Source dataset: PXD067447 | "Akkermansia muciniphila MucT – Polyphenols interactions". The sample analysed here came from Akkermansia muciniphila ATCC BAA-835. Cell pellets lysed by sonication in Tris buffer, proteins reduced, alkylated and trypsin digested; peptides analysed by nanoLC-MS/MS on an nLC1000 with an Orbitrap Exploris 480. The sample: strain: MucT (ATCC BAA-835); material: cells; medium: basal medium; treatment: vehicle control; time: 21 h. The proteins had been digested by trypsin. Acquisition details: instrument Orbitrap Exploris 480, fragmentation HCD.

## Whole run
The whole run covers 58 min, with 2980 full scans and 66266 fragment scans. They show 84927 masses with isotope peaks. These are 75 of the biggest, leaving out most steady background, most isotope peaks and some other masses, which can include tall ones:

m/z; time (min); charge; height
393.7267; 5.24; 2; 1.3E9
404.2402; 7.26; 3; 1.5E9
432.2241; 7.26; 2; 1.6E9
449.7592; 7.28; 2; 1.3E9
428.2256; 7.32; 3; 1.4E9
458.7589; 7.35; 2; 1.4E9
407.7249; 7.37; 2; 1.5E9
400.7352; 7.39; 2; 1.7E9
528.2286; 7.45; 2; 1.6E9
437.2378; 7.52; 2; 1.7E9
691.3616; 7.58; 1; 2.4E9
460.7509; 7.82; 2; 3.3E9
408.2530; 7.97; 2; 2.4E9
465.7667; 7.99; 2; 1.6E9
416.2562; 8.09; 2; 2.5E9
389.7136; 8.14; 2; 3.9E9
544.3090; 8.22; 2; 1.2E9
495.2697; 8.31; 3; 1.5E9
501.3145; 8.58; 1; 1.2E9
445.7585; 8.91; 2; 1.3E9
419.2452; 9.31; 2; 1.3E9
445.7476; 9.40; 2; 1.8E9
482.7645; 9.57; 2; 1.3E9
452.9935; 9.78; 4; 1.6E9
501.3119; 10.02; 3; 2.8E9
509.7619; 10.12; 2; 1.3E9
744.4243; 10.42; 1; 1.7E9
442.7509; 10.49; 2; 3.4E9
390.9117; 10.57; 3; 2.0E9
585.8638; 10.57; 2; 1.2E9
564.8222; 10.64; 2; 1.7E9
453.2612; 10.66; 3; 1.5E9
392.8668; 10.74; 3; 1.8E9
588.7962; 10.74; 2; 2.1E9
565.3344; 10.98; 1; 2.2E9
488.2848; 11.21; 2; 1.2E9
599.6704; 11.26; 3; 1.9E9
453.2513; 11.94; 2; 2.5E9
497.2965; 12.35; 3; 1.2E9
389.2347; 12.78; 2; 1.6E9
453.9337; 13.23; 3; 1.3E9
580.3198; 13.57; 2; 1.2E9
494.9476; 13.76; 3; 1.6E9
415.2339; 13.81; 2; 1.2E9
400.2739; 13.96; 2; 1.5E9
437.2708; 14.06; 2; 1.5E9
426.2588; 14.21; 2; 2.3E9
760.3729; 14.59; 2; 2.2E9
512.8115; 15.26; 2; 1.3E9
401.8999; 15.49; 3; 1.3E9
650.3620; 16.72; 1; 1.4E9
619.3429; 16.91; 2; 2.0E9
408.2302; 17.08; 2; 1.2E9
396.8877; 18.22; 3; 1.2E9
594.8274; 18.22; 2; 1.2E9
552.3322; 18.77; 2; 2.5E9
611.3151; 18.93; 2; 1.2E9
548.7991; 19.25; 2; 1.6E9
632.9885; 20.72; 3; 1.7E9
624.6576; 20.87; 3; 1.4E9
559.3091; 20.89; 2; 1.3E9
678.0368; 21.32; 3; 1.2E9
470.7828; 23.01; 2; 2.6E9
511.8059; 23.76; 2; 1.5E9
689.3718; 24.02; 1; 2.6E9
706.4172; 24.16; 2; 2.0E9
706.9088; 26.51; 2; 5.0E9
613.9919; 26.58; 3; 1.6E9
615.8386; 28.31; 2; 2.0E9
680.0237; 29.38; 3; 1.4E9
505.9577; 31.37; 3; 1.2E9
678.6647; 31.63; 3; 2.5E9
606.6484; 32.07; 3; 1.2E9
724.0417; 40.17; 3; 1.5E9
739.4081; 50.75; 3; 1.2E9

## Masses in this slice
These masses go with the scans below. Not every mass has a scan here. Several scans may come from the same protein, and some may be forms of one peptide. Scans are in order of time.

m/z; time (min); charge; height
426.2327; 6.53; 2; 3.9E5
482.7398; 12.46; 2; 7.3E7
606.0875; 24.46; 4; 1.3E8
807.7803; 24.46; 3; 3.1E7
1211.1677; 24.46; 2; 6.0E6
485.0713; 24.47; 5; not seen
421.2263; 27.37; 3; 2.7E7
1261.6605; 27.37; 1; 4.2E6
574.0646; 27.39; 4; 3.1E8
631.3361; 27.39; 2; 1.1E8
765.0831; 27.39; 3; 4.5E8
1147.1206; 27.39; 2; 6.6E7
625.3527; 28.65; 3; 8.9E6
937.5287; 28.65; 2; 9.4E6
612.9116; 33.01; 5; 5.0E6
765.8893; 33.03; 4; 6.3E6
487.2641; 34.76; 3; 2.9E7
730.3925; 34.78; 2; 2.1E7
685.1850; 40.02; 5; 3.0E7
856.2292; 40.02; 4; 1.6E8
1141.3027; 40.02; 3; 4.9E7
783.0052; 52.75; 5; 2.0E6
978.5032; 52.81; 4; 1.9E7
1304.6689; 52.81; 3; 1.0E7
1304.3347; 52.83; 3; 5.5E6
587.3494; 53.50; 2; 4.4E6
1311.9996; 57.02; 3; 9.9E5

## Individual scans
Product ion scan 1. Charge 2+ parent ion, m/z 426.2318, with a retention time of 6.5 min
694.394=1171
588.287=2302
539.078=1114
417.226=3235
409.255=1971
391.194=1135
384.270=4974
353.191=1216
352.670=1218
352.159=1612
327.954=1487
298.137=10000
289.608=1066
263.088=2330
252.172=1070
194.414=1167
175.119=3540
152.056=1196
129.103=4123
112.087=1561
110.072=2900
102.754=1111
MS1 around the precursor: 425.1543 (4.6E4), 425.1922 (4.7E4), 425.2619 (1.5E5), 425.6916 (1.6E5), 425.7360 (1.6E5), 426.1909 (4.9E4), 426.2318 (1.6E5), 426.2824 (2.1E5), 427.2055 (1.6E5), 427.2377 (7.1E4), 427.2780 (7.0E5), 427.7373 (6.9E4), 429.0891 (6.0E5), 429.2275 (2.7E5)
Call: KAFICNR
Confidence: 40%
Not ruled out: none
From: Proton-translocating NADH-quinone oxidoreductase, chain L (Amuc_1606, B2ULN9), if the peptide is right
Annotation: 112.087 imm(R-NH3), 175.119 y1, 417.226 precursor-H2O++

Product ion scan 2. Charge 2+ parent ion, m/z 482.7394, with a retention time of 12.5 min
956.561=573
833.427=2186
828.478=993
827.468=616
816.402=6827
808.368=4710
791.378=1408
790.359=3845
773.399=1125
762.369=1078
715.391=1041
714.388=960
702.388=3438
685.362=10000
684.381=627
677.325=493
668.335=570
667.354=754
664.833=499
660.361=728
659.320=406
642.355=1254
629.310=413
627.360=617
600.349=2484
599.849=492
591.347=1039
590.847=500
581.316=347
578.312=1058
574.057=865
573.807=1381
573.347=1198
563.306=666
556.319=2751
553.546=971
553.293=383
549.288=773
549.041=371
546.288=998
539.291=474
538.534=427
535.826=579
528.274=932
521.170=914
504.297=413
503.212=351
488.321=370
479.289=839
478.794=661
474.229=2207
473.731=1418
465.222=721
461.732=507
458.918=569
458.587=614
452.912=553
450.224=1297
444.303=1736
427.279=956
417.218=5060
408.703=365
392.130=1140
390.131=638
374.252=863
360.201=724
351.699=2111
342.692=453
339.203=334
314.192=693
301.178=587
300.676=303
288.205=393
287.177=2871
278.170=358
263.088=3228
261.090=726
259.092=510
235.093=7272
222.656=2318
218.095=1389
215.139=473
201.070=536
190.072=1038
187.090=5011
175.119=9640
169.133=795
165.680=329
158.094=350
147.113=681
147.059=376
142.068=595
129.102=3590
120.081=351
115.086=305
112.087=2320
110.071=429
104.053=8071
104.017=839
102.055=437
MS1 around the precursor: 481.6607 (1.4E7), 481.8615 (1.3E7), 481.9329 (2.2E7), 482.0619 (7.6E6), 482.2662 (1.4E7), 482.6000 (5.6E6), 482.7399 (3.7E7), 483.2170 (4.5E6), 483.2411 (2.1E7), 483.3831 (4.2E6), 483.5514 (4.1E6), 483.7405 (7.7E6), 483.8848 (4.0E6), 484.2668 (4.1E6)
Call: MMEELRR
Confidence: 99%
Not ruled out: none
From: dITP/XTP pyrophosphatase (Amuc_0959, B2UQQ6)
Annotation: 102.055 imm(E), 104.053 imm(M), 112.087 imm(R-NH3), 158.094 y1-NH3, 175.119 y1, 235.093 a2, 259.092 int. EE, 261.090 int. ME, 263.088 b2, 278.170 y4-H2O++, 287.177 y4++, 314.192 y2-NH3, 342.692 y5-H2O++, 351.699 y5++, 390.131 int. MEE, 392.130 b3, 408.703 y6-NH3++, 417.218 y6++, 427.279 y3-NH3, 444.303 y3, 473.731 precursor-H2O++, 474.229 precursor-NH3++, 521.170 b4, 528.274 int. EELR, 556.319 y4-NH3, 573.347 y4, 684.381 y5-H2O, 685.362 y5-NH3, 702.388 y5, 790.359 b6, 816.402 y6-NH3, 833.427 y6

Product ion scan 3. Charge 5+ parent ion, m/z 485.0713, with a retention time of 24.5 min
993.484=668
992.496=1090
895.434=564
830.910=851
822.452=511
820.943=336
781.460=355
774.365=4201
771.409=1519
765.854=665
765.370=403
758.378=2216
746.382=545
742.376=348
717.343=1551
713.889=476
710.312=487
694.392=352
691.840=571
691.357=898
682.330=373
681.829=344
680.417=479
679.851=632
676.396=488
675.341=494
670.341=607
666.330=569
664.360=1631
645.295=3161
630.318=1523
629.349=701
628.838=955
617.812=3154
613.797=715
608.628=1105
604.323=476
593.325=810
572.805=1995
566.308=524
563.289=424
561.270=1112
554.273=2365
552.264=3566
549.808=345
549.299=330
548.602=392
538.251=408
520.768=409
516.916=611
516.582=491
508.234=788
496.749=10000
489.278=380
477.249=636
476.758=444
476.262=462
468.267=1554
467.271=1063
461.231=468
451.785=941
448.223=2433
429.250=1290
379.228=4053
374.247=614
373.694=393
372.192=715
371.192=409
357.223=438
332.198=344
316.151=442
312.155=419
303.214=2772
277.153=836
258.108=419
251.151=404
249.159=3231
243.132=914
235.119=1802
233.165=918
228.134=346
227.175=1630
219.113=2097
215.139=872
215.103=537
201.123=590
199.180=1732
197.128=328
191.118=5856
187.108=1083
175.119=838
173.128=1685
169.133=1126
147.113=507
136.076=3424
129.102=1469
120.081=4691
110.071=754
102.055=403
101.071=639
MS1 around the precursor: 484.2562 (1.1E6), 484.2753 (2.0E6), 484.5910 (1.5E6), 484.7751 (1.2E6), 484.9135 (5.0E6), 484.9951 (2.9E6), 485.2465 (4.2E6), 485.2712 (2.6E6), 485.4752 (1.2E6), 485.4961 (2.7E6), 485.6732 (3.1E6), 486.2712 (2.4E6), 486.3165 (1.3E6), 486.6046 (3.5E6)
Call: KAVQGPVTVDVAASYLQKHPNAK
Confidence: 90%
Not ruled out: none
From: Glucosamine-6-phosphate deaminase (nagB, B2UN29)
Annotation: 101.071 imm(Q), 110.071 imm(H), 129.102 y1-H2O, 136.076 imm(Y), 147.113 y1, 201.123 y2-NH3, 332.198 y3, 429.250 y4, 468.267 y8++, 476.262 y13+++, 489.278 b10-H2O++, 549.808 y9++, 566.308 y5, 593.325 y10++, 628.838 y11++, 664.360 y12++, 680.417 b7, 694.392 y6, 713.889 y13++, 771.409 y14++, 781.460 b8, 820.943 y15++, 822.452 y7

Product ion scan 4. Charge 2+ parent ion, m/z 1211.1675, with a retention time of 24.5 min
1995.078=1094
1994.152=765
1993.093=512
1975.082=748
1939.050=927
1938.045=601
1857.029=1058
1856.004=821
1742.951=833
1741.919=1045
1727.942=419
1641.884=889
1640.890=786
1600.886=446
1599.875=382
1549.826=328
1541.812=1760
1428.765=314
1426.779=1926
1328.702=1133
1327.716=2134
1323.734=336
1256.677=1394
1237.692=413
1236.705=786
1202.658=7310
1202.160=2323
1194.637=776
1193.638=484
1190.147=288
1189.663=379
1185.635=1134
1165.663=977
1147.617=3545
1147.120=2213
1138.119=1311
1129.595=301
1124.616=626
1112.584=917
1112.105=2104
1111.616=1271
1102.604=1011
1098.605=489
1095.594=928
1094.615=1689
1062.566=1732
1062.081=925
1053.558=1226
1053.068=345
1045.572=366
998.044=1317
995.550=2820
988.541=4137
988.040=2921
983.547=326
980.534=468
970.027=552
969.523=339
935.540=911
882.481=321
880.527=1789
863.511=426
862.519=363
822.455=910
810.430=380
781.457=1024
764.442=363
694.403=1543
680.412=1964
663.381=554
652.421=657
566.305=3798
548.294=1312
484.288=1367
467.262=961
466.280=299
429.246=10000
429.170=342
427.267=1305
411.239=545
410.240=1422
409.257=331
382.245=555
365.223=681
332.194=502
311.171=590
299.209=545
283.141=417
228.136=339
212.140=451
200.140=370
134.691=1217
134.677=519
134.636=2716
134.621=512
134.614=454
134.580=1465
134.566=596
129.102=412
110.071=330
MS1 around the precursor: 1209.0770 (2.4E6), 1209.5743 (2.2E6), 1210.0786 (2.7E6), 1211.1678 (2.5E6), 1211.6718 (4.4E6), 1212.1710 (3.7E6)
The same neutral mass as scan 3, at another charge and at about the same time. Shared peaks include that scan's b7, b8, y3, y4, y5, y6 and y7.
Call: KAVQGPVTVDVAASYLQKHPNAK
Confidence: 99%
Not ruled out: none
From: Glucosamine-6-phosphate deaminase (nagB, B2UN29)
Annotation: 110.071 imm(H), 129.102 y1-H2O, 200.140 b2, 228.136 int. VQ, 283.141 int. QGP, 299.209 b3, 332.194 y3, 409.257 b4-H2O, 410.240 b4-NH3, 411.239 y4-H2O, 427.267 b4, 429.246 y4, 466.280 b5-H2O, 467.262 b5-NH3, 484.288 b5, 566.305 y5, 663.381 b7-NH3, 680.412 b7, 694.403 y6, 764.442 b8-NH3, 781.457 b8, 822.455 y7, 862.519 b9-H2O, 863.511 b9-NH3, 880.527 b9, 935.540 y8, 969.523 y18++, 970.027 y18++ isotope, 988.040 b19-H2O++, 988.541 b19-NH3++, 995.550 b10, 998.044 y19++, 1045.572 b20++, 1053.068 y20-H2O++, 1053.558 y20-NH3++, 1062.081 y20++, 1094.615 b11, 1098.605 y9, 1102.604 b21++, 1111.616 y21++, 1129.595 b22-NH3++, 1138.119 b22++, 1147.120 y22++, 1147.617 y22++ isotope, 1165.663 b12, 1185.635 y10, 1202.160 precursor-H2O++, 1202.658 precursor-NH3++, 1236.705 b13, 1256.677 y11, 1323.734 b14, 1327.716 y12, 1426.779 y13, 1541.812 y14, 1599.875 b16, 1600.886 b16 isotope, 1640.890 y15, 1641.884 y15 isotope, 1727.942 b17, 1741.919 y16, 1856.004 b18, 1938.045 y18, 1939.050 y18 isotope, 1975.082 b19-H2O, 1993.093 b19, 1995.078 y19

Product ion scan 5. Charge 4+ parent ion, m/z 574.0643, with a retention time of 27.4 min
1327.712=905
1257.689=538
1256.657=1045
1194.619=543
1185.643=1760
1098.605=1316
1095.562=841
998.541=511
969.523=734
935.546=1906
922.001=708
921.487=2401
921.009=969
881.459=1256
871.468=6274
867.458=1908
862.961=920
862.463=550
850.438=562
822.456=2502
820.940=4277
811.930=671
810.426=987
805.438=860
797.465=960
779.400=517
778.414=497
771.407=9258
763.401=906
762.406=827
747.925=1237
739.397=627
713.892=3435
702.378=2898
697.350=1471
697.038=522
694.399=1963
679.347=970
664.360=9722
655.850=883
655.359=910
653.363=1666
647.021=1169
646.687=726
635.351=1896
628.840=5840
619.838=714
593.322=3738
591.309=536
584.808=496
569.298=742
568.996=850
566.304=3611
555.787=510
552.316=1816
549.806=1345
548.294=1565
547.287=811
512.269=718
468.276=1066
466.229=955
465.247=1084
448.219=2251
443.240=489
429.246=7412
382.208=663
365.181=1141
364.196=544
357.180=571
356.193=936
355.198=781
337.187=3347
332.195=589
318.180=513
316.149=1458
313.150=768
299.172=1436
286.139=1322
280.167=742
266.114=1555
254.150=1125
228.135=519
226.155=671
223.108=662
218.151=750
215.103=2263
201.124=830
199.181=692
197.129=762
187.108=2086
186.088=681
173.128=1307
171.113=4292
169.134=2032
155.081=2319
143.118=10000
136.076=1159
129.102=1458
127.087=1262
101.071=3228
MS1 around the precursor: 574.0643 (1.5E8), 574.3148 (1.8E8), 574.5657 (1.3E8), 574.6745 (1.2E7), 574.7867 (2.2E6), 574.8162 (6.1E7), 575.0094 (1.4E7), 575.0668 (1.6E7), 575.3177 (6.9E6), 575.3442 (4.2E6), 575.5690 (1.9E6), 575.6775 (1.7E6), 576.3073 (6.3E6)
Against scan 3, this peptide measures about 128.09 Da lighter. Recurring here: scan 3's y8++, y9++, y10++, y11++, y12++, y13++, y14++ and y15++. Shifted by that mass: that scan's b7 to 552.316 (b6 here), b8 to 653.363 (b7 here).
Call: AVQGPVTVDVAASYLQKHPNAK
Confidence: 99%
Not ruled out: none
From: Glucosamine-6-phosphate deaminase (nagB, B2UN29)
Annotation: 101.071 imm(Q), 127.087 int. GP-CO, 129.102 y1-H2O, 136.076 imm(Y), 143.118 a2, 155.081 int. GP, 169.134 int. PV-CO, 171.113 b2, 186.088 int. QG, 187.108 int. VD-CO, 197.129 int. PV, 201.124 y2-NH3, 215.103 int. VD, 218.151 y2, 228.135 int. VQ, 254.150 int. GPV, 286.139 int. DVA, 299.172 b3, 316.149 int. TVD, 332.195 y3, 355.198 int. GPVT, 356.193 b4, 357.180 int. DVAA, 382.208 int. VQGP, 429.246 y4, 443.240 y12+++, 468.276 y8++, 512.269 int. PVTVD, 549.806 y9++, 552.316 b6, 566.304 y5, 584.808 y10-NH3++, 593.322 y10++, 619.838 y11-H2O++, 628.840 y11++, 635.351 b7-H2O, 646.687 y18+++, 647.021 y18+++ isotope, 653.363 b7, 655.359 y12-H2O++, 655.850 y12-NH3++, 664.360 y12++, 694.399 y6, 713.892 y13++, 762.406 y14-H2O++, 771.407 y14++, 805.438 y7-NH3, 811.930 y15-H2O++, 820.940 y15++, 822.456 y7, 850.438 b9-NH3, 862.463 y16-H2O++, 862.961 y16-NH3++, 867.458 b9, 871.468 y16++, 921.009 y17++, 935.546 y8, 969.523 y18++, 1098.605 y9, 1185.643 y10, 1327.712 y12

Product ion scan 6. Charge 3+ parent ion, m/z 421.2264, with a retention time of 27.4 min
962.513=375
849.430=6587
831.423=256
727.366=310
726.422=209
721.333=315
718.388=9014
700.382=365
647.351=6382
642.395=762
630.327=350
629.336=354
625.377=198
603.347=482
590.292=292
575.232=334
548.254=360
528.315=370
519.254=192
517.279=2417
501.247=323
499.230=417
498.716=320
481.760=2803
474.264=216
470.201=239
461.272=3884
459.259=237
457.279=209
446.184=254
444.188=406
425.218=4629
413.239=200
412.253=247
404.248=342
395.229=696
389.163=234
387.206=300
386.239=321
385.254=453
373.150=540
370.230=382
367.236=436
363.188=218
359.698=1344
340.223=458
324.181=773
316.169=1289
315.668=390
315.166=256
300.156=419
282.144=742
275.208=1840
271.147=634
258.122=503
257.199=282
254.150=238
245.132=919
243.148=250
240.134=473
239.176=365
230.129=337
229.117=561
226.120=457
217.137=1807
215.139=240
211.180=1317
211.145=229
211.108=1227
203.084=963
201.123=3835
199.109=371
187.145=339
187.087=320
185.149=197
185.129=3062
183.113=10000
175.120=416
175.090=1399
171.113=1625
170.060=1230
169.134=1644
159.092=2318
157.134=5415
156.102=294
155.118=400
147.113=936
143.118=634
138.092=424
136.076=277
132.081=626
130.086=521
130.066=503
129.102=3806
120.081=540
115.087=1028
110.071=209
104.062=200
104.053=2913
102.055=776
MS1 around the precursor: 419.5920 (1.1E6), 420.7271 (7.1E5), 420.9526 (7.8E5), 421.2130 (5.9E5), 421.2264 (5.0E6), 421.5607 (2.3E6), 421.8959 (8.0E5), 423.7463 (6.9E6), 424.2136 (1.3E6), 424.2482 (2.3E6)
Call: EVALMAWGEKK
Confidence: 99%
Not ruled out: none
From: Glucosamine-6-phosphate deaminase (nagB, B2UN29)
Annotation: 102.055 a1, 104.053 imm(M), 129.102 y1-H2O, 130.086 y1-NH3, 143.118 int. VA-CO, 147.113 y1, 157.134 int. AL-CO, 159.092 imm(W), 171.113 int. VA, 175.090 int. MA-CO, 185.129 int. AL, 201.123 a2, 203.084 int. MA, 211.108 b2-H2O, 217.137 int. LM-CO, 229.117 b2, 230.129 int. AW-CO, 245.132 int. LM, 257.199 y2-H2O, 258.122 int. AW, 275.208 y2, 282.144 b3-H2O, 300.156 b3, 315.166 int. GEK, 315.668 y5-NH3++, 316.169 int. ALM, 324.181 y5++, 359.698 y6++, 373.150 int. WGE, 386.239 y3-H2O, 387.206 int. ALMA, 389.163 int. MAW, 395.229 b4-H2O, 404.248 y3, 413.239 b4, 425.218 y7++, 444.188 int. AWGE, 446.184 int. MAWG, 461.272 y4, 481.760 y8++, 501.247 int. WGEK, 517.279 y9++, 629.336 y5-H2O, 630.327 y5-NH3, 647.351 y5, 700.382 y6-H2O, 718.388 y6, 831.423 y7-H2O, 849.430 y7, 962.513 y8

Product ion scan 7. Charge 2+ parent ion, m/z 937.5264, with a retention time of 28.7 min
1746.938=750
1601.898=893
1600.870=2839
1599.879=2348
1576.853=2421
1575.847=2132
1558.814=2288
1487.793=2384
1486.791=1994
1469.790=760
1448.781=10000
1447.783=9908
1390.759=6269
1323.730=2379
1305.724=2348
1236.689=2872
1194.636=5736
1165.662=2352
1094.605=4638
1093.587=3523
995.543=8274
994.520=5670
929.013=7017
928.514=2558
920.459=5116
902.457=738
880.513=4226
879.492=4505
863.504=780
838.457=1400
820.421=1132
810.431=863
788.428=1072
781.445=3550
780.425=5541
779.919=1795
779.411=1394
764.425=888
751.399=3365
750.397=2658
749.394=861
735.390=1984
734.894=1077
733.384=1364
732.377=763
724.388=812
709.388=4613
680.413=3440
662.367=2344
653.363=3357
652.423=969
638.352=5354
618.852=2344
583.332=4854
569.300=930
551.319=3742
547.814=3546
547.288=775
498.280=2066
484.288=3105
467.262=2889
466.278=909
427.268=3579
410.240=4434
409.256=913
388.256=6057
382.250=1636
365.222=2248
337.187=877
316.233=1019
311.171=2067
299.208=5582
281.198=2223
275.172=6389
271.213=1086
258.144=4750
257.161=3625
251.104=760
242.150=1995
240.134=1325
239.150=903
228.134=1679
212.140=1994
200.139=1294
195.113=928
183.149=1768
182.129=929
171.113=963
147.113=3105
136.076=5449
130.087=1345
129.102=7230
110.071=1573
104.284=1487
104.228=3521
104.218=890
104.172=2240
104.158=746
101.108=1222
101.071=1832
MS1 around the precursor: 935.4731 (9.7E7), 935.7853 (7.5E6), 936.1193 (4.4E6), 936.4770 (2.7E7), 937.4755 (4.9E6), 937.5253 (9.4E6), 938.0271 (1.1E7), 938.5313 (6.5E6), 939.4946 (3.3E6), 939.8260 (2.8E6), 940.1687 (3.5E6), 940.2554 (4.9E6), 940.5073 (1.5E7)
Relative to scan 3, this peptide measures about 547.28 Da lighter. Shared peaks include scan 3's b7 and y1. Moved by the same mass: scan 3's y7 to 275.172 (y2 here).
Call: KAVQGPVTVDVAASYLQK
Confidence: 99%
Not ruled out: none
From: Glucosamine-6-phosphate deaminase (nagB, B2UN29)
Annotation: 101.071 imm(Q), 101.108 a1, 129.102 y1-H2O, 130.087 y1-NH3, 136.076 imm(Y), 147.113 y1, 171.113 int. AV, 182.129 b2-H2O, 200.139 b2, 228.134 int. VQ, 242.150 int. LQ, 251.104 int. SY, 257.161 y2-H2O, 258.144 y2-NH3, 271.213 a3, 275.172 y2, 281.198 b3-H2O, 299.208 b3, 388.256 y3, 409.256 b4-H2O, 410.240 b4-NH3, 427.268 b4, 466.278 b5-H2O, 467.262 b5-NH3, 484.288 b5, 498.280 b10++, 547.814 b11++, 551.319 y4, 583.332 b12++, 618.852 b13++, 638.352 y5, 653.363 b14-H2O++, 662.367 b14++, 680.413 b7, 709.388 y6, 724.388 y14++, 734.894 b15-H2O++, 735.390 b15-NH3++, 764.425 b8-NH3, 779.411 y15-H2O++, 779.919 y15-H2O++ isotope, 780.425 y7, 788.428 y15++, 863.504 b9-NH3, 879.492 y8, 928.514 precursor-H2O++, 929.013 precursor-NH3++, 994.520 y9, 995.543 b10, 1093.587 y10, 1165.662 b12, 1194.636 y11, 1236.689 b13, 1305.724 b14-H2O, 1323.730 b14, 1390.759 y13, 1447.783 y14, 1448.781 y14 isotope, 1486.791 b15, 1487.793 b15 isotope, 1558.814 y15-NH3, 1575.847 y15, 1576.853 y15 isotope, 1599.879 b16, 1600.870 b16 isotope

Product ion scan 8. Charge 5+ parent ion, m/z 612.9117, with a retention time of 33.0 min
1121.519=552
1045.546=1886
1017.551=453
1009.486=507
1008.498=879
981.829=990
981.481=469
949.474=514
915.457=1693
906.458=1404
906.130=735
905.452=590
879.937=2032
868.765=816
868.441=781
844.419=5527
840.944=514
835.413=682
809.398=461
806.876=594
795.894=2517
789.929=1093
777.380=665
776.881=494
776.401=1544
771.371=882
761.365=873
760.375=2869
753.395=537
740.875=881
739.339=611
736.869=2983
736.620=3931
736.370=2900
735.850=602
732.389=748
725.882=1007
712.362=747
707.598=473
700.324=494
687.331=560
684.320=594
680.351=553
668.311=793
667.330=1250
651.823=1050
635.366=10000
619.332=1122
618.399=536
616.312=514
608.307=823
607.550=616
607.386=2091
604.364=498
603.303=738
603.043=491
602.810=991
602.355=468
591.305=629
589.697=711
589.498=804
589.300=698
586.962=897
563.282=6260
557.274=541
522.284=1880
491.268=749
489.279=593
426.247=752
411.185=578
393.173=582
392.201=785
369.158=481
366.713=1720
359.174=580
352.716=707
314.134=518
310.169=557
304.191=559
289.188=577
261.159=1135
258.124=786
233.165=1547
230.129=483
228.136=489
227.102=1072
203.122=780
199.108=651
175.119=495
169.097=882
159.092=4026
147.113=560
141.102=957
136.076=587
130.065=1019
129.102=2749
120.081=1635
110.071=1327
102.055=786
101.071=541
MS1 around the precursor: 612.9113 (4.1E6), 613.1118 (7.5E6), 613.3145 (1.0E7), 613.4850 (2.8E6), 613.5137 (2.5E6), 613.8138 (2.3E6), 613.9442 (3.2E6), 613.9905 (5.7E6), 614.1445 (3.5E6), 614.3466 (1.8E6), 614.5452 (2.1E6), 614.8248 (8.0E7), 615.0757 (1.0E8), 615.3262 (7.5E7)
Call: ARFFLPPSEWAAPAWELRGDEAHHAAK
Confidence: 99%
Not ruled out: none
From: Ribosomal RNA small subunit methyltransferase E (Amuc_1461, B2UL10)
Annotation: 102.055 imm(E), 110.071 imm(H), 120.081 imm(F), 129.102 y1-H2O, 141.102 int. AP-CO, 147.113 y1, 159.092 imm(W), 169.097 int. AP, 230.129 int. WA-CO, 233.165 int. FL-CO, 258.124 int. WA, 261.159 int. FL, 289.188 y3, 314.134 int. PSE, 366.713 b6++, 411.185 int. PPSE, 426.247 y4, 522.284 b4, 563.282 y15+++, 586.962 y16+++, 602.810 y11++, 616.312 b10++, 635.366 b5, 667.330 y12++, 760.375 y13++, 795.894 y14++, 809.398 y22+++, 835.413 y15-H2O++, 844.419 y15++, 879.937 y16++, 906.458 y17-H2O++, 915.457 y17++, 1008.498 y18++, 1017.551 a9, 1045.546 b9

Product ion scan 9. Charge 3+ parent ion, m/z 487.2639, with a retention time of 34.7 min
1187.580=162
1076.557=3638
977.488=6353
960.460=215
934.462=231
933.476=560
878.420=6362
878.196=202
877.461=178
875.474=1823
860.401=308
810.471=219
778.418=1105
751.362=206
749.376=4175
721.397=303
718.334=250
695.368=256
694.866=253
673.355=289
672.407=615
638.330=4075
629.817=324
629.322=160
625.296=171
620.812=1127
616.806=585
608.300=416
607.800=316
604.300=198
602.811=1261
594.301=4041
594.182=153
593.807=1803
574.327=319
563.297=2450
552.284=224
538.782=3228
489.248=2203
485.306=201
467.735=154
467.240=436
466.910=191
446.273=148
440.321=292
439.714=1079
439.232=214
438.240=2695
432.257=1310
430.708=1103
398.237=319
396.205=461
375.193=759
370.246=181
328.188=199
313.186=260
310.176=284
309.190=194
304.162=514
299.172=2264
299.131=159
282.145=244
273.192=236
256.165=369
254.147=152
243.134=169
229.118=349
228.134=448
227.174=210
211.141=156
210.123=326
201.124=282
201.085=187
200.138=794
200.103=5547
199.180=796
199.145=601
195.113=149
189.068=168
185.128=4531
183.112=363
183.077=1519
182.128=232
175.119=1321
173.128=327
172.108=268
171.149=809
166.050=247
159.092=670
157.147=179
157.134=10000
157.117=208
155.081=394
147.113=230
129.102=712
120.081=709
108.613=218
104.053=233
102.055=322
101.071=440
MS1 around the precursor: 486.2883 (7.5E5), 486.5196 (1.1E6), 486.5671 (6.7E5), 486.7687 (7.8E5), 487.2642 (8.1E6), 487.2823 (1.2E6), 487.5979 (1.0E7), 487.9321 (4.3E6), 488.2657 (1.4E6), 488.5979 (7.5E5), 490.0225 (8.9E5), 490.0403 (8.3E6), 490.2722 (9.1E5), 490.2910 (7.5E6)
Call: ALAQVVEWMKER
Confidence: 99%
Not ruled out: none
From: dITP/XTP pyrophosphatase (Amuc_0959, B2UQQ6)
Annotation: 101.071 imm(Q), 102.055 imm(E), 104.053 imm(M), 157.134 a2, 159.092 imm(W), 171.149 int. VV-CO, 172.108 int. AQ-CO, 175.119 y1, 185.128 b2, 199.145 int. VV, 200.103 int. AQ, 200.138 int. QV-CO, 201.124 int. VE-CO, 228.134 int. QV, 229.118 int. VE, 256.165 b3, 299.172 int. AQV, 304.162 y2, 310.176 int. VVE-H2O, 313.186 int. LAQ, 328.188 int. VVE, 375.193 y5++, 398.237 int. AQVV, 430.708 y6-H2O++, 432.257 y3, 439.714 y6++, 489.248 y7++, 538.782 y8++, 563.297 y4, 593.807 y9-H2O++, 594.301 y9-NH3++, 602.811 y9++, 629.322 y10-H2O++, 629.817 y10-NH3++, 638.330 y10++, 694.866 y11++, 695.368 y11++ isotope, 749.376 y5, 860.401 y6-H2O, 878.420 y6, 960.460 y7-NH3, 977.488 y7, 1076.557 y8, 1187.580 y9-NH3

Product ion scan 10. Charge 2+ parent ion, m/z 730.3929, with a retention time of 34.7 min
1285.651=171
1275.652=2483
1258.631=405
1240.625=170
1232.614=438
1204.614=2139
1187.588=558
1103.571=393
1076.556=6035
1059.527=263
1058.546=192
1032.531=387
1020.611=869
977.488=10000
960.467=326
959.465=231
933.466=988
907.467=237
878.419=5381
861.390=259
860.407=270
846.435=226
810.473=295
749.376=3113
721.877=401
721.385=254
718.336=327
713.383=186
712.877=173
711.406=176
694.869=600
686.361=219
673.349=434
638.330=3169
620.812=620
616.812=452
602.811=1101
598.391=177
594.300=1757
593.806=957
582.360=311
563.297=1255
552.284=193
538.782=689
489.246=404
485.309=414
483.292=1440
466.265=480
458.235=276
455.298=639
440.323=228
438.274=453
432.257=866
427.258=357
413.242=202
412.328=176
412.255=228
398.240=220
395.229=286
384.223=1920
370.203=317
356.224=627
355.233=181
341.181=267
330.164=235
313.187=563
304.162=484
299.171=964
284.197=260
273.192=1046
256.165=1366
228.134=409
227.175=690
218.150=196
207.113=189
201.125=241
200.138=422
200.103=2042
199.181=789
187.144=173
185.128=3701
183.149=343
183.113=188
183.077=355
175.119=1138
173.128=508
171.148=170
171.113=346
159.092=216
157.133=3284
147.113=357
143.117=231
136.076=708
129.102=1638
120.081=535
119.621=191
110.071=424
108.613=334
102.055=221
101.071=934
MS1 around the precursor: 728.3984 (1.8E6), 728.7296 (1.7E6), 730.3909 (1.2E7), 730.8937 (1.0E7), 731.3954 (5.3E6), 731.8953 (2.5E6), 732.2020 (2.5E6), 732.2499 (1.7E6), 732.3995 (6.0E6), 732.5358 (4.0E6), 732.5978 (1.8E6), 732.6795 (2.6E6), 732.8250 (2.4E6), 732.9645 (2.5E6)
The same neutral mass as scan 9, in a different charge state and at about the same time. Shared peaks include scan 9's y6, y7, y7++, y8, y8++, y9++, y10++ and y11++.
Call: ALAQVVEWMKER
Confidence: 99%
Not ruled out: none
From: dITP/XTP pyrophosphatase (Amuc_0959, B2UQQ6)
Annotation: 101.071 imm(Q), 102.055 imm(E), 157.133 a2, 159.092 imm(W), 175.119 y1, 185.128 b2, 200.103 int. AQ, 200.138 int. QV-CO, 228.134 int. QV, 256.165 b3, 299.171 int. AQV, 304.162 y2, 313.187 int. LAQ, 384.223 b4, 398.240 int. AQVV, 412.255 int. LAQV, 432.257 y3, 455.298 a5, 466.265 b5-NH3, 483.292 b5, 489.246 y7++, 538.782 y8++, 563.297 y4, 582.360 b6, 593.806 y9-H2O++, 594.300 y9-NH3++, 602.811 y9++, 638.330 y10++, 686.361 y11-NH3++, 694.869 y11++, 711.406 b7, 721.385 precursor-H2O++, 721.877 precursor-NH3++, 749.376 y5, 860.407 y6-H2O, 861.390 y6-NH3, 878.419 y6, 960.467 y7-NH3, 977.488 y7, 1058.546 y8-H2O, 1059.527 y8-NH3, 1076.556 y8, 1187.588 y9-NH3, 1204.614 y9, 1258.631 y10-NH3, 1275.652 y10, 1285.651 b11

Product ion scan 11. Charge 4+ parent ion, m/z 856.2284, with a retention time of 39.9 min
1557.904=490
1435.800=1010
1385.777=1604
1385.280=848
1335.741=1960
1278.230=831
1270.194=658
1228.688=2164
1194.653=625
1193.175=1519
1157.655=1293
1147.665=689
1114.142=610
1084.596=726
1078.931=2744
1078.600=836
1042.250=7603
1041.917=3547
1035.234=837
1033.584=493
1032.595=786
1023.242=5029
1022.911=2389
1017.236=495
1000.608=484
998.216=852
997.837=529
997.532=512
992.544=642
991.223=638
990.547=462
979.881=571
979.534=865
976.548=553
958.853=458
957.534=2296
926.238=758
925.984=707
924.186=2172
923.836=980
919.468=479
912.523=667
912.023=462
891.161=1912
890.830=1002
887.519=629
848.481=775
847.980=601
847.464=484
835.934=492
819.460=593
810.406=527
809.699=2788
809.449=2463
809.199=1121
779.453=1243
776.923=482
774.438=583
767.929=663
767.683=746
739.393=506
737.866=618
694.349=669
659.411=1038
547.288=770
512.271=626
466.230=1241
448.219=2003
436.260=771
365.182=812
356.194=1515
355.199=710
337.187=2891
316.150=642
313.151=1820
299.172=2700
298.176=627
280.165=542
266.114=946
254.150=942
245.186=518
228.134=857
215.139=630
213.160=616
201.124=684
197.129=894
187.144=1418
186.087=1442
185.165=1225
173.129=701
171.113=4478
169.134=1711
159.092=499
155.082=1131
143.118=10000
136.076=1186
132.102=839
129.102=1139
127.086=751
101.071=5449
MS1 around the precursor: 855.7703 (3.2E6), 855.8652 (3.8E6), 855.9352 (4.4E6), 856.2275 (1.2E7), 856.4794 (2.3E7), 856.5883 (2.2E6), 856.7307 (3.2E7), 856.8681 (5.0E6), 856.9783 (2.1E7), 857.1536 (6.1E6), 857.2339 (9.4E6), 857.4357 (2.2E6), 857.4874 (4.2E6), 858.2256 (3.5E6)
Against scan 5, the neutral mass is about 1128.66 Da heavier. Shared peaks include scan 5's b2, b3 and b4. Shifted by that mass, divided by the ion's charge: that scan's y4 to 1557.904 (y15 here), y8++ to 1032.595 (y19++ here), y9++ to 1114.142 (y20++ here), y10++ to 1157.655 (y21++ here), y11++ to 1193.175 (y22++ here).
Call: AVQGPVTVDVAASYLQKHPNAKFLLDKGAASLL
Confidence: 99%
Not ruled out: none
From: Glucosamine-6-phosphate deaminase (nagB, B2UN29)
Annotation: 101.071 imm(Q), 132.102 y1, 136.076 imm(Y), 143.118 a2, 171.113 b2, 245.186 y2, 254.150 int. GPV, 280.165 int. PVT-H2O, 298.176 int. PVT, 299.172 b3, 316.150 int. TVD, 355.199 int. GPVT, 356.194 b4, 512.271 int. PVTVD, 659.411 y7, 774.438 y8, 779.453 y15++, 819.460 y23+++, 847.980 y16++, 848.481 y16++ isotope, 887.519 y9, 890.830 y25+++, 891.161 y25+++ isotope, 912.023 y17++, 912.523 y17++ isotope, 923.836 y26+++, 957.534 y27+++, 990.547 y28+++, 1000.608 y10, 1022.911 y29+++, 1023.242 y29+++ isotope, 1032.595 y19++, 1041.917 y30+++, 1042.250 y30+++ isotope, 1084.596 y31+++, 1114.142 y20++, 1147.665 y11, 1157.655 y21++, 1193.175 y22++, 1228.688 y23++, 1278.230 y24++, 1335.741 y25++, 1385.280 y26++, 1385.777 y26++ isotope, 1435.800 y27++, 1557.904 y15

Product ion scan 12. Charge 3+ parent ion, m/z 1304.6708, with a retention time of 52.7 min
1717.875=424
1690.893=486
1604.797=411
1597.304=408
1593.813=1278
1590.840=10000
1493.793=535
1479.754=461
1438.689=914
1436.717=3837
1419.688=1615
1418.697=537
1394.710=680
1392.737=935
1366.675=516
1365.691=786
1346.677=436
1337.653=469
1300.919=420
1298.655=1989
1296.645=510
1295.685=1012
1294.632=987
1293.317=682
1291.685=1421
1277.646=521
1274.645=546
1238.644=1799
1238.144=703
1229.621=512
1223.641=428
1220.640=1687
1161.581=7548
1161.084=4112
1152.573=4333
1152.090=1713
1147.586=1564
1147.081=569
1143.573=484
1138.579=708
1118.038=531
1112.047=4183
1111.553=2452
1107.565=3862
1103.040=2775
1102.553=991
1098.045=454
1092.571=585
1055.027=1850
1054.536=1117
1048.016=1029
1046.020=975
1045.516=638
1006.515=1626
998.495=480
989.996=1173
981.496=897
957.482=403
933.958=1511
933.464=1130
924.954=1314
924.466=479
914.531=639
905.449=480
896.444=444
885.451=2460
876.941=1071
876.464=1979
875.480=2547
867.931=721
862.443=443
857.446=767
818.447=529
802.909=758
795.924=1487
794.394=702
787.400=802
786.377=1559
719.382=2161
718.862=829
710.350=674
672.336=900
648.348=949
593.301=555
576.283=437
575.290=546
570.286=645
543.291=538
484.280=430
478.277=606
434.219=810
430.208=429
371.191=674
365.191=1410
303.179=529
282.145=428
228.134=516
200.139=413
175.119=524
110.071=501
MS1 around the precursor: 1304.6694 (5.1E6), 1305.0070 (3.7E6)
Call: QVHLDELTRSDAAPAFGGIENVPTTAITMGVATIMGAR isolated at M+1
Confidence: 80%
Not ruled out: QVHLDELTRSDAAPAFGGIEN[Deamidated]VPTTAITMGVATIMGAR (5%)
Either deamidation, or the instrument picked a heavier isotope.
From: Glucosamine-6-phosphate deaminase (nagB, B2UN29)
Annotation for the first candidate: 110.071 imm(H), 175.119 y1, 200.139 a2, 228.134 b2, 303.179 y3, 365.191 b3, 371.191 int. PTTA, 430.208 int. PAFGG, 434.219 y4, 478.277 b4, 484.280 int. PTTAI, 543.291 int. PAFGGI, 575.290 b5-H2O, 576.283 b5-NH3, 593.301 b5, 648.348 y6, 710.350 b13-NH3++, 718.862 b13++, 719.382 y7, 787.400 y16-NH3++, 794.394 b15-NH3++, 795.924 y16++, 802.909 b15++, 818.447 y8, 867.931 b16-NH3++, 875.480 y9, 896.444 b17-NH3++, 924.466 b18-H2O++, 924.954 b18-NH3++, 933.464 b18++, 933.958 b18++ isotope, 981.496 b19-NH3++, 989.996 b19++, 1006.515 y10, 1045.516 b20-H2O++, 1046.020 b20-NH3++, 1054.536 b20++, 1092.571 b9, 1102.553 b21-H2O++, 1103.040 b21-NH3++, 1107.565 y11, 1111.553 b21++, 1112.047 b21++ isotope, 1152.090 b22-H2O++, 1152.573 b22-NH3++, 1161.084 b22++, 1161.581 b10-H2O, 1220.640 y12, 1229.621 y25-NH3++, 1238.144 y25++, 1238.644 y25++ isotope, 1274.645 y13-NH3, 1291.685 y13, 1294.632 b11, 1298.655 precursor-NH3+++, 1337.653 b26-NH3++, 1365.691 b12, 1366.675 y28++, 1392.737 y14, 1418.697 b13-H2O, 1419.688 b13-NH3, 1436.717 b13, 1479.754 y30-NH3++, 1493.793 y15, 1590.840 y16, 1604.797 b15

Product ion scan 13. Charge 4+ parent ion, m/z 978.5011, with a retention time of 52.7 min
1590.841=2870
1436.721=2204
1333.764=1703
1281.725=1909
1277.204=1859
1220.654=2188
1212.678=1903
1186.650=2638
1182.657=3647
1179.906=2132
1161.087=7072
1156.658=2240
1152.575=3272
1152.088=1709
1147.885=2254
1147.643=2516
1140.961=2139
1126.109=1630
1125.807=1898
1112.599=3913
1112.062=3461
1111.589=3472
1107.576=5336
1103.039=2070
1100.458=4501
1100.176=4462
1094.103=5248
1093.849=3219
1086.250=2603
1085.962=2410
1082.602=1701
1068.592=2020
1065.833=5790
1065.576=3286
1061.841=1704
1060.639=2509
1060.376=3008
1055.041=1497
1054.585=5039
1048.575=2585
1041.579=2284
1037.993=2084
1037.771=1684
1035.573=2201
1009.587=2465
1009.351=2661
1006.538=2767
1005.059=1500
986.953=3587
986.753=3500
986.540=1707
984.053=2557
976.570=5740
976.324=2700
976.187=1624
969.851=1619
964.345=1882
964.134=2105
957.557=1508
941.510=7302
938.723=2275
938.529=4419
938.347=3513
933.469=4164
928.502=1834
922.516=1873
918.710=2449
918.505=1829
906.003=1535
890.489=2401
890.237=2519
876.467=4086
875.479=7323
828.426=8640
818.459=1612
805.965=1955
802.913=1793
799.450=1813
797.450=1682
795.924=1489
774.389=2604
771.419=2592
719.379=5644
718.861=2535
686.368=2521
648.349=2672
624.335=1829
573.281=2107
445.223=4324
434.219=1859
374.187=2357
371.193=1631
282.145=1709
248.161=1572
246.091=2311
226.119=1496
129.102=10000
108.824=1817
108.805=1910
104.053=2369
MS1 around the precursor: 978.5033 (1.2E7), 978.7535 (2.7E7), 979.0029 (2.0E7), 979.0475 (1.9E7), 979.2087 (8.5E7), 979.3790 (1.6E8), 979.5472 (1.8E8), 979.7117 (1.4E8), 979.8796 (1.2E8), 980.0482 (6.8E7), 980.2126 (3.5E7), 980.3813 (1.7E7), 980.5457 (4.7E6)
Call: QVHLDELTRSDAAPAFGGIENVPTTAITMGVATIMGAR
Confidence: 90%
Not ruled out: none
From: Glucosamine-6-phosphate deaminase (nagB, B2UN29)
Annotation: 104.053 imm(M), 371.193 int. PTTA, 434.219 y4, 648.349 y6, 718.861 b13++, 719.379 y7, 774.389 b22+++, 795.924 y16++, 802.913 b15++, 818.459 y8, 875.479 y9, 933.469 b18++, 1103.039 b21-NH3++, 1107.576 y11, 1152.088 b22-H2O++, 1152.575 b22-NH3++, 1161.087 b22++, 1220.654 y12, 1436.721 b13, 1590.841 y16

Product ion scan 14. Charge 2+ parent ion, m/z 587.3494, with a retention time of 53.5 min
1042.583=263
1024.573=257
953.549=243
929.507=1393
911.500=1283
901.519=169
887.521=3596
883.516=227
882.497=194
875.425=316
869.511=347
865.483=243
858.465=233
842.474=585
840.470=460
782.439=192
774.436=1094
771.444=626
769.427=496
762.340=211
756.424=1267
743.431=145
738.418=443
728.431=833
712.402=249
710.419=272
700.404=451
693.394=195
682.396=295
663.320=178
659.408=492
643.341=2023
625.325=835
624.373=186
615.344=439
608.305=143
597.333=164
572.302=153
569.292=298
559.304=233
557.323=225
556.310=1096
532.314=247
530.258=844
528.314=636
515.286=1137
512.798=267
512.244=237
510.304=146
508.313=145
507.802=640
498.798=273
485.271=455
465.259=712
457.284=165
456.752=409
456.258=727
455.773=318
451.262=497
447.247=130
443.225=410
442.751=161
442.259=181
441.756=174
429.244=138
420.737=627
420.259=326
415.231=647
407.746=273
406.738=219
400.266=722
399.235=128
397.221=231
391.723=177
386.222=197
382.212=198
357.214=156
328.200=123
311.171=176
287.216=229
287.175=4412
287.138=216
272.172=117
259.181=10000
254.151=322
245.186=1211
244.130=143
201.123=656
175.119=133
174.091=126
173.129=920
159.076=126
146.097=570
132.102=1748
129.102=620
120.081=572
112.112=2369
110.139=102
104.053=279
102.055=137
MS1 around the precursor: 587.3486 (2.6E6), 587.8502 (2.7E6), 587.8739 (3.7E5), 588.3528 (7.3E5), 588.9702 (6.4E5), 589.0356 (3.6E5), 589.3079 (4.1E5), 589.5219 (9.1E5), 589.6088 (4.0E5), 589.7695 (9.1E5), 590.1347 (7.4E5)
Against scan 11, the neutral mass is about 2248.20 Da lighter. Recurring here: scan 11's y1, y2, y7, y8 and y9.
Call: [Delta:H(2)C(2)]-FLLDKGAASLL
Confidence: 80%
Not ruled out: none
From: Glucosamine-6-phosphate deaminase (nagB, B2UN29), if the peptide is right
Annotation: 120.081 imm(F), 132.102 y1, 146.097 a1, 159.076 int. AS, 173.129 int. SL-CO, 174.091 b1, 201.123 int. SL, 244.130 int. DK, 245.186 y2, 259.181 a2, 287.175 b2, 328.200 int. KGAA, 357.214 int. LDK, 386.222 b7++, 456.258 b9-H2O++, 465.259 b9++, 512.798 b10-H2O++, 515.286 b4, 659.408 y7, 682.396 b6-H2O, 700.404 b6, 756.424 y8-H2O, 771.444 b7, 774.436 y8, 842.474 b8, 869.511 y9-H2O, 887.521 y9, 901.519 a9, 911.500 b9-H2O, 929.507 b9, 1024.573 b10-H2O, 1042.583 b10

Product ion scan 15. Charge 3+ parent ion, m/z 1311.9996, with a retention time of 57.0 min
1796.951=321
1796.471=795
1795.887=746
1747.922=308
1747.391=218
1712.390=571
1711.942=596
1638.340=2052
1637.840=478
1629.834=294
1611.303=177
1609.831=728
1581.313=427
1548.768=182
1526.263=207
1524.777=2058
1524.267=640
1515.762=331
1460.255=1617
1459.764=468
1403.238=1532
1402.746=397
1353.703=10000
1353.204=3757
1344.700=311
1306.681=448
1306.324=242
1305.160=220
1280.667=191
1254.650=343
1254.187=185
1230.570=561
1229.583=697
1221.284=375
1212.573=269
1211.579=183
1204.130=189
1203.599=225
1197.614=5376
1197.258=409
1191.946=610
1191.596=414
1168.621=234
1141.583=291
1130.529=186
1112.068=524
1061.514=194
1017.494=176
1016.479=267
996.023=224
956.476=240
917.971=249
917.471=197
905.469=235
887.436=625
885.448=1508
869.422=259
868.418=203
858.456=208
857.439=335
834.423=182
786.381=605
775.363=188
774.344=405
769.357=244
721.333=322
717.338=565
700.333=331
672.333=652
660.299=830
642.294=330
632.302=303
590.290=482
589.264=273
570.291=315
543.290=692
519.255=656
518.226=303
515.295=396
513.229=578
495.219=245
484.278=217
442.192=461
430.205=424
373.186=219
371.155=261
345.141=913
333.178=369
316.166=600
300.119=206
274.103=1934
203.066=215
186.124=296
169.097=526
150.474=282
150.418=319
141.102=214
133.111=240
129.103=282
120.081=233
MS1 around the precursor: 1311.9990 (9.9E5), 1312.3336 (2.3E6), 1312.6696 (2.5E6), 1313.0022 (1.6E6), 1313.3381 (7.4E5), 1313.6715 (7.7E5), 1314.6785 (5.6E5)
Call: SDAAPAFGGIENVPTTAITMGVATIMGAREVALMAWGEK
Confidence: 90%
Not ruled out: none
From: Glucosamine-6-phosphate deaminase (nagB, B2UN29)
Annotation: 120.081 imm(F), 129.103 y1-H2O, 203.066 b2, 274.103 b3, 316.166 int. PAF, 333.178 y3, 345.141 b4, 373.186 int. PAFG, 442.192 b5, 484.278 int. PTTAI, 495.219 b6-H2O, 513.229 b6, 519.255 y4, 543.290 int. PAFGGI, 590.290 y5, 632.302 a7, 642.294 b7-H2O, 660.299 b7, 672.333 y12-NH3++, 721.333 y6, 774.344 b9, 834.423 y7, 869.422 b10-H2O, 887.436 b10, 905.469 y8, 917.471 y17++, 917.971 y17++ isotope, 1016.479 b11, 1130.529 b12, 1203.599 y23++, 1211.579 b13-H2O, 1212.573 b13-NH3, 1229.583 b13, 1306.324 precursor-NH3+++, 1344.700 y26-NH3++, 1353.204 y26++, 1353.703 y26++ isotope, 1402.746 y27++, 1459.764 y28++, 1515.762 y29-NH3++, 1524.267 y29++, 1524.777 y29++ isotope, 1548.768 y14, 1637.840 y32++, 1795.887 b19-H2O

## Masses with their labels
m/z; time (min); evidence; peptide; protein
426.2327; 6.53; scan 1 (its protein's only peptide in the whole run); KAFICNR (only a guess); Proton-translocating NADH-quinone oxidoreductase, chain L (B2ULN9), if the peptide is right (rests on one peptide)
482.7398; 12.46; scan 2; MMEELRR; dITP/XTP pyrophosphatase (B2UQQ6)
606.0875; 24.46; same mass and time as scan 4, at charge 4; KAVQGPVTVDVAASYLQKHPNAK; nagB
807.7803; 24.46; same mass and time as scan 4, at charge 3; KAVQGPVTVDVAASYLQKHPNAK; nagB
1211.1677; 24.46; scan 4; KAVQGPVTVDVAASYLQKHPNAK; nagB
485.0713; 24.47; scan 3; KAVQGPVTVDVAASYLQKHPNAK; nagB
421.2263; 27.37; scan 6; EVALMAWGEKK; nagB
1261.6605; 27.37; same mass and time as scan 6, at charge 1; EVALMAWGEKK; nagB
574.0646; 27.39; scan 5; AVQGPVTVDVAASYLQKHPNAK; nagB
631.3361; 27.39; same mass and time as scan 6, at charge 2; EVALMAWGEKK; nagB
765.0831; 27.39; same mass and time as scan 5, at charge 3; AVQGPVTVDVAASYLQKHPNAK; nagB
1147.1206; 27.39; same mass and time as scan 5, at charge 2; AVQGPVTVDVAASYLQKHPNAK; nagB
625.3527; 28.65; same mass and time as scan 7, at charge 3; KAVQGPVTVDVAASYLQK; nagB
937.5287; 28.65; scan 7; KAVQGPVTVDVAASYLQK; nagB
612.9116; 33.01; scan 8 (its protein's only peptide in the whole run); ARFFLPPSEWAAPAWELRGDEAHHAAK; Ribosomal RNA small subunit methyltransferase E (B2UL10) (rests on one peptide)
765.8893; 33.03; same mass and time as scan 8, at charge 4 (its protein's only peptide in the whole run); ARFFLPPSEWAAPAWELRGDEAHHAAK; Ribosomal RNA small subunit methyltransferase E (B2UL10) (rests on one peptide)
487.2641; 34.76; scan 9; ALAQVVEWMKER; dITP/XTP pyrophosphatase (B2UQQ6)
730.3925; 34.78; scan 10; ALAQVVEWMKER; dITP/XTP pyrophosphatase (B2UQQ6)
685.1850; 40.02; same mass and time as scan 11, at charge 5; AVQGPVTVDVAASYLQKHPNAKFLLDKGAASLL; nagB
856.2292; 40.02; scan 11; AVQGPVTVDVAASYLQKHPNAKFLLDKGAASLL; nagB
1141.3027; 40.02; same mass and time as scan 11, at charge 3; AVQGPVTVDVAASYLQKHPNAKFLLDKGAASLL; nagB
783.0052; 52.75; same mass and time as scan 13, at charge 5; QVHLDELTRSDAAPAFGGIENVPTTAITMGVATIMGAR; nagB
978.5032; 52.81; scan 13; QVHLDELTRSDAAPAFGGIENVPTTAITMGVATIMGAR; nagB
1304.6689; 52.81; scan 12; QVHLDELTRSDAAPAFGGIENVPTTAITMGVATIMGAR isolated at M+1 (uncertain); nagB
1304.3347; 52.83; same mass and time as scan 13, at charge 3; QVHLDELTRSDAAPAFGGIENVPTTAITMGVATIMGAR; nagB
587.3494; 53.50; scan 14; [Delta:H(2)C(2)]-FLLDKGAASLL (uncertain); nagB, if the peptide is right
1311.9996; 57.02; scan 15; SDAAPAFGGIENVPTTAITMGVATIMGAREVALMAWGEK; nagB

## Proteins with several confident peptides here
- Scans 2, 9 and 10: 2 peptides of dITP/XTP pyrophosphatase (Amuc_0959, B2UQQ6). These scans cover residues 116-122 and 201-212 of its 214 residues.
- Scans 3, 4, 5, 6, 7, 11, 12, 13 and 15: 7 peptides of Glucosamine-6-phosphate deaminase (nagB, B2UN29). These scans cover residues 216-264 and 270-303 of its 303 residues. Scan 14 may belong here too.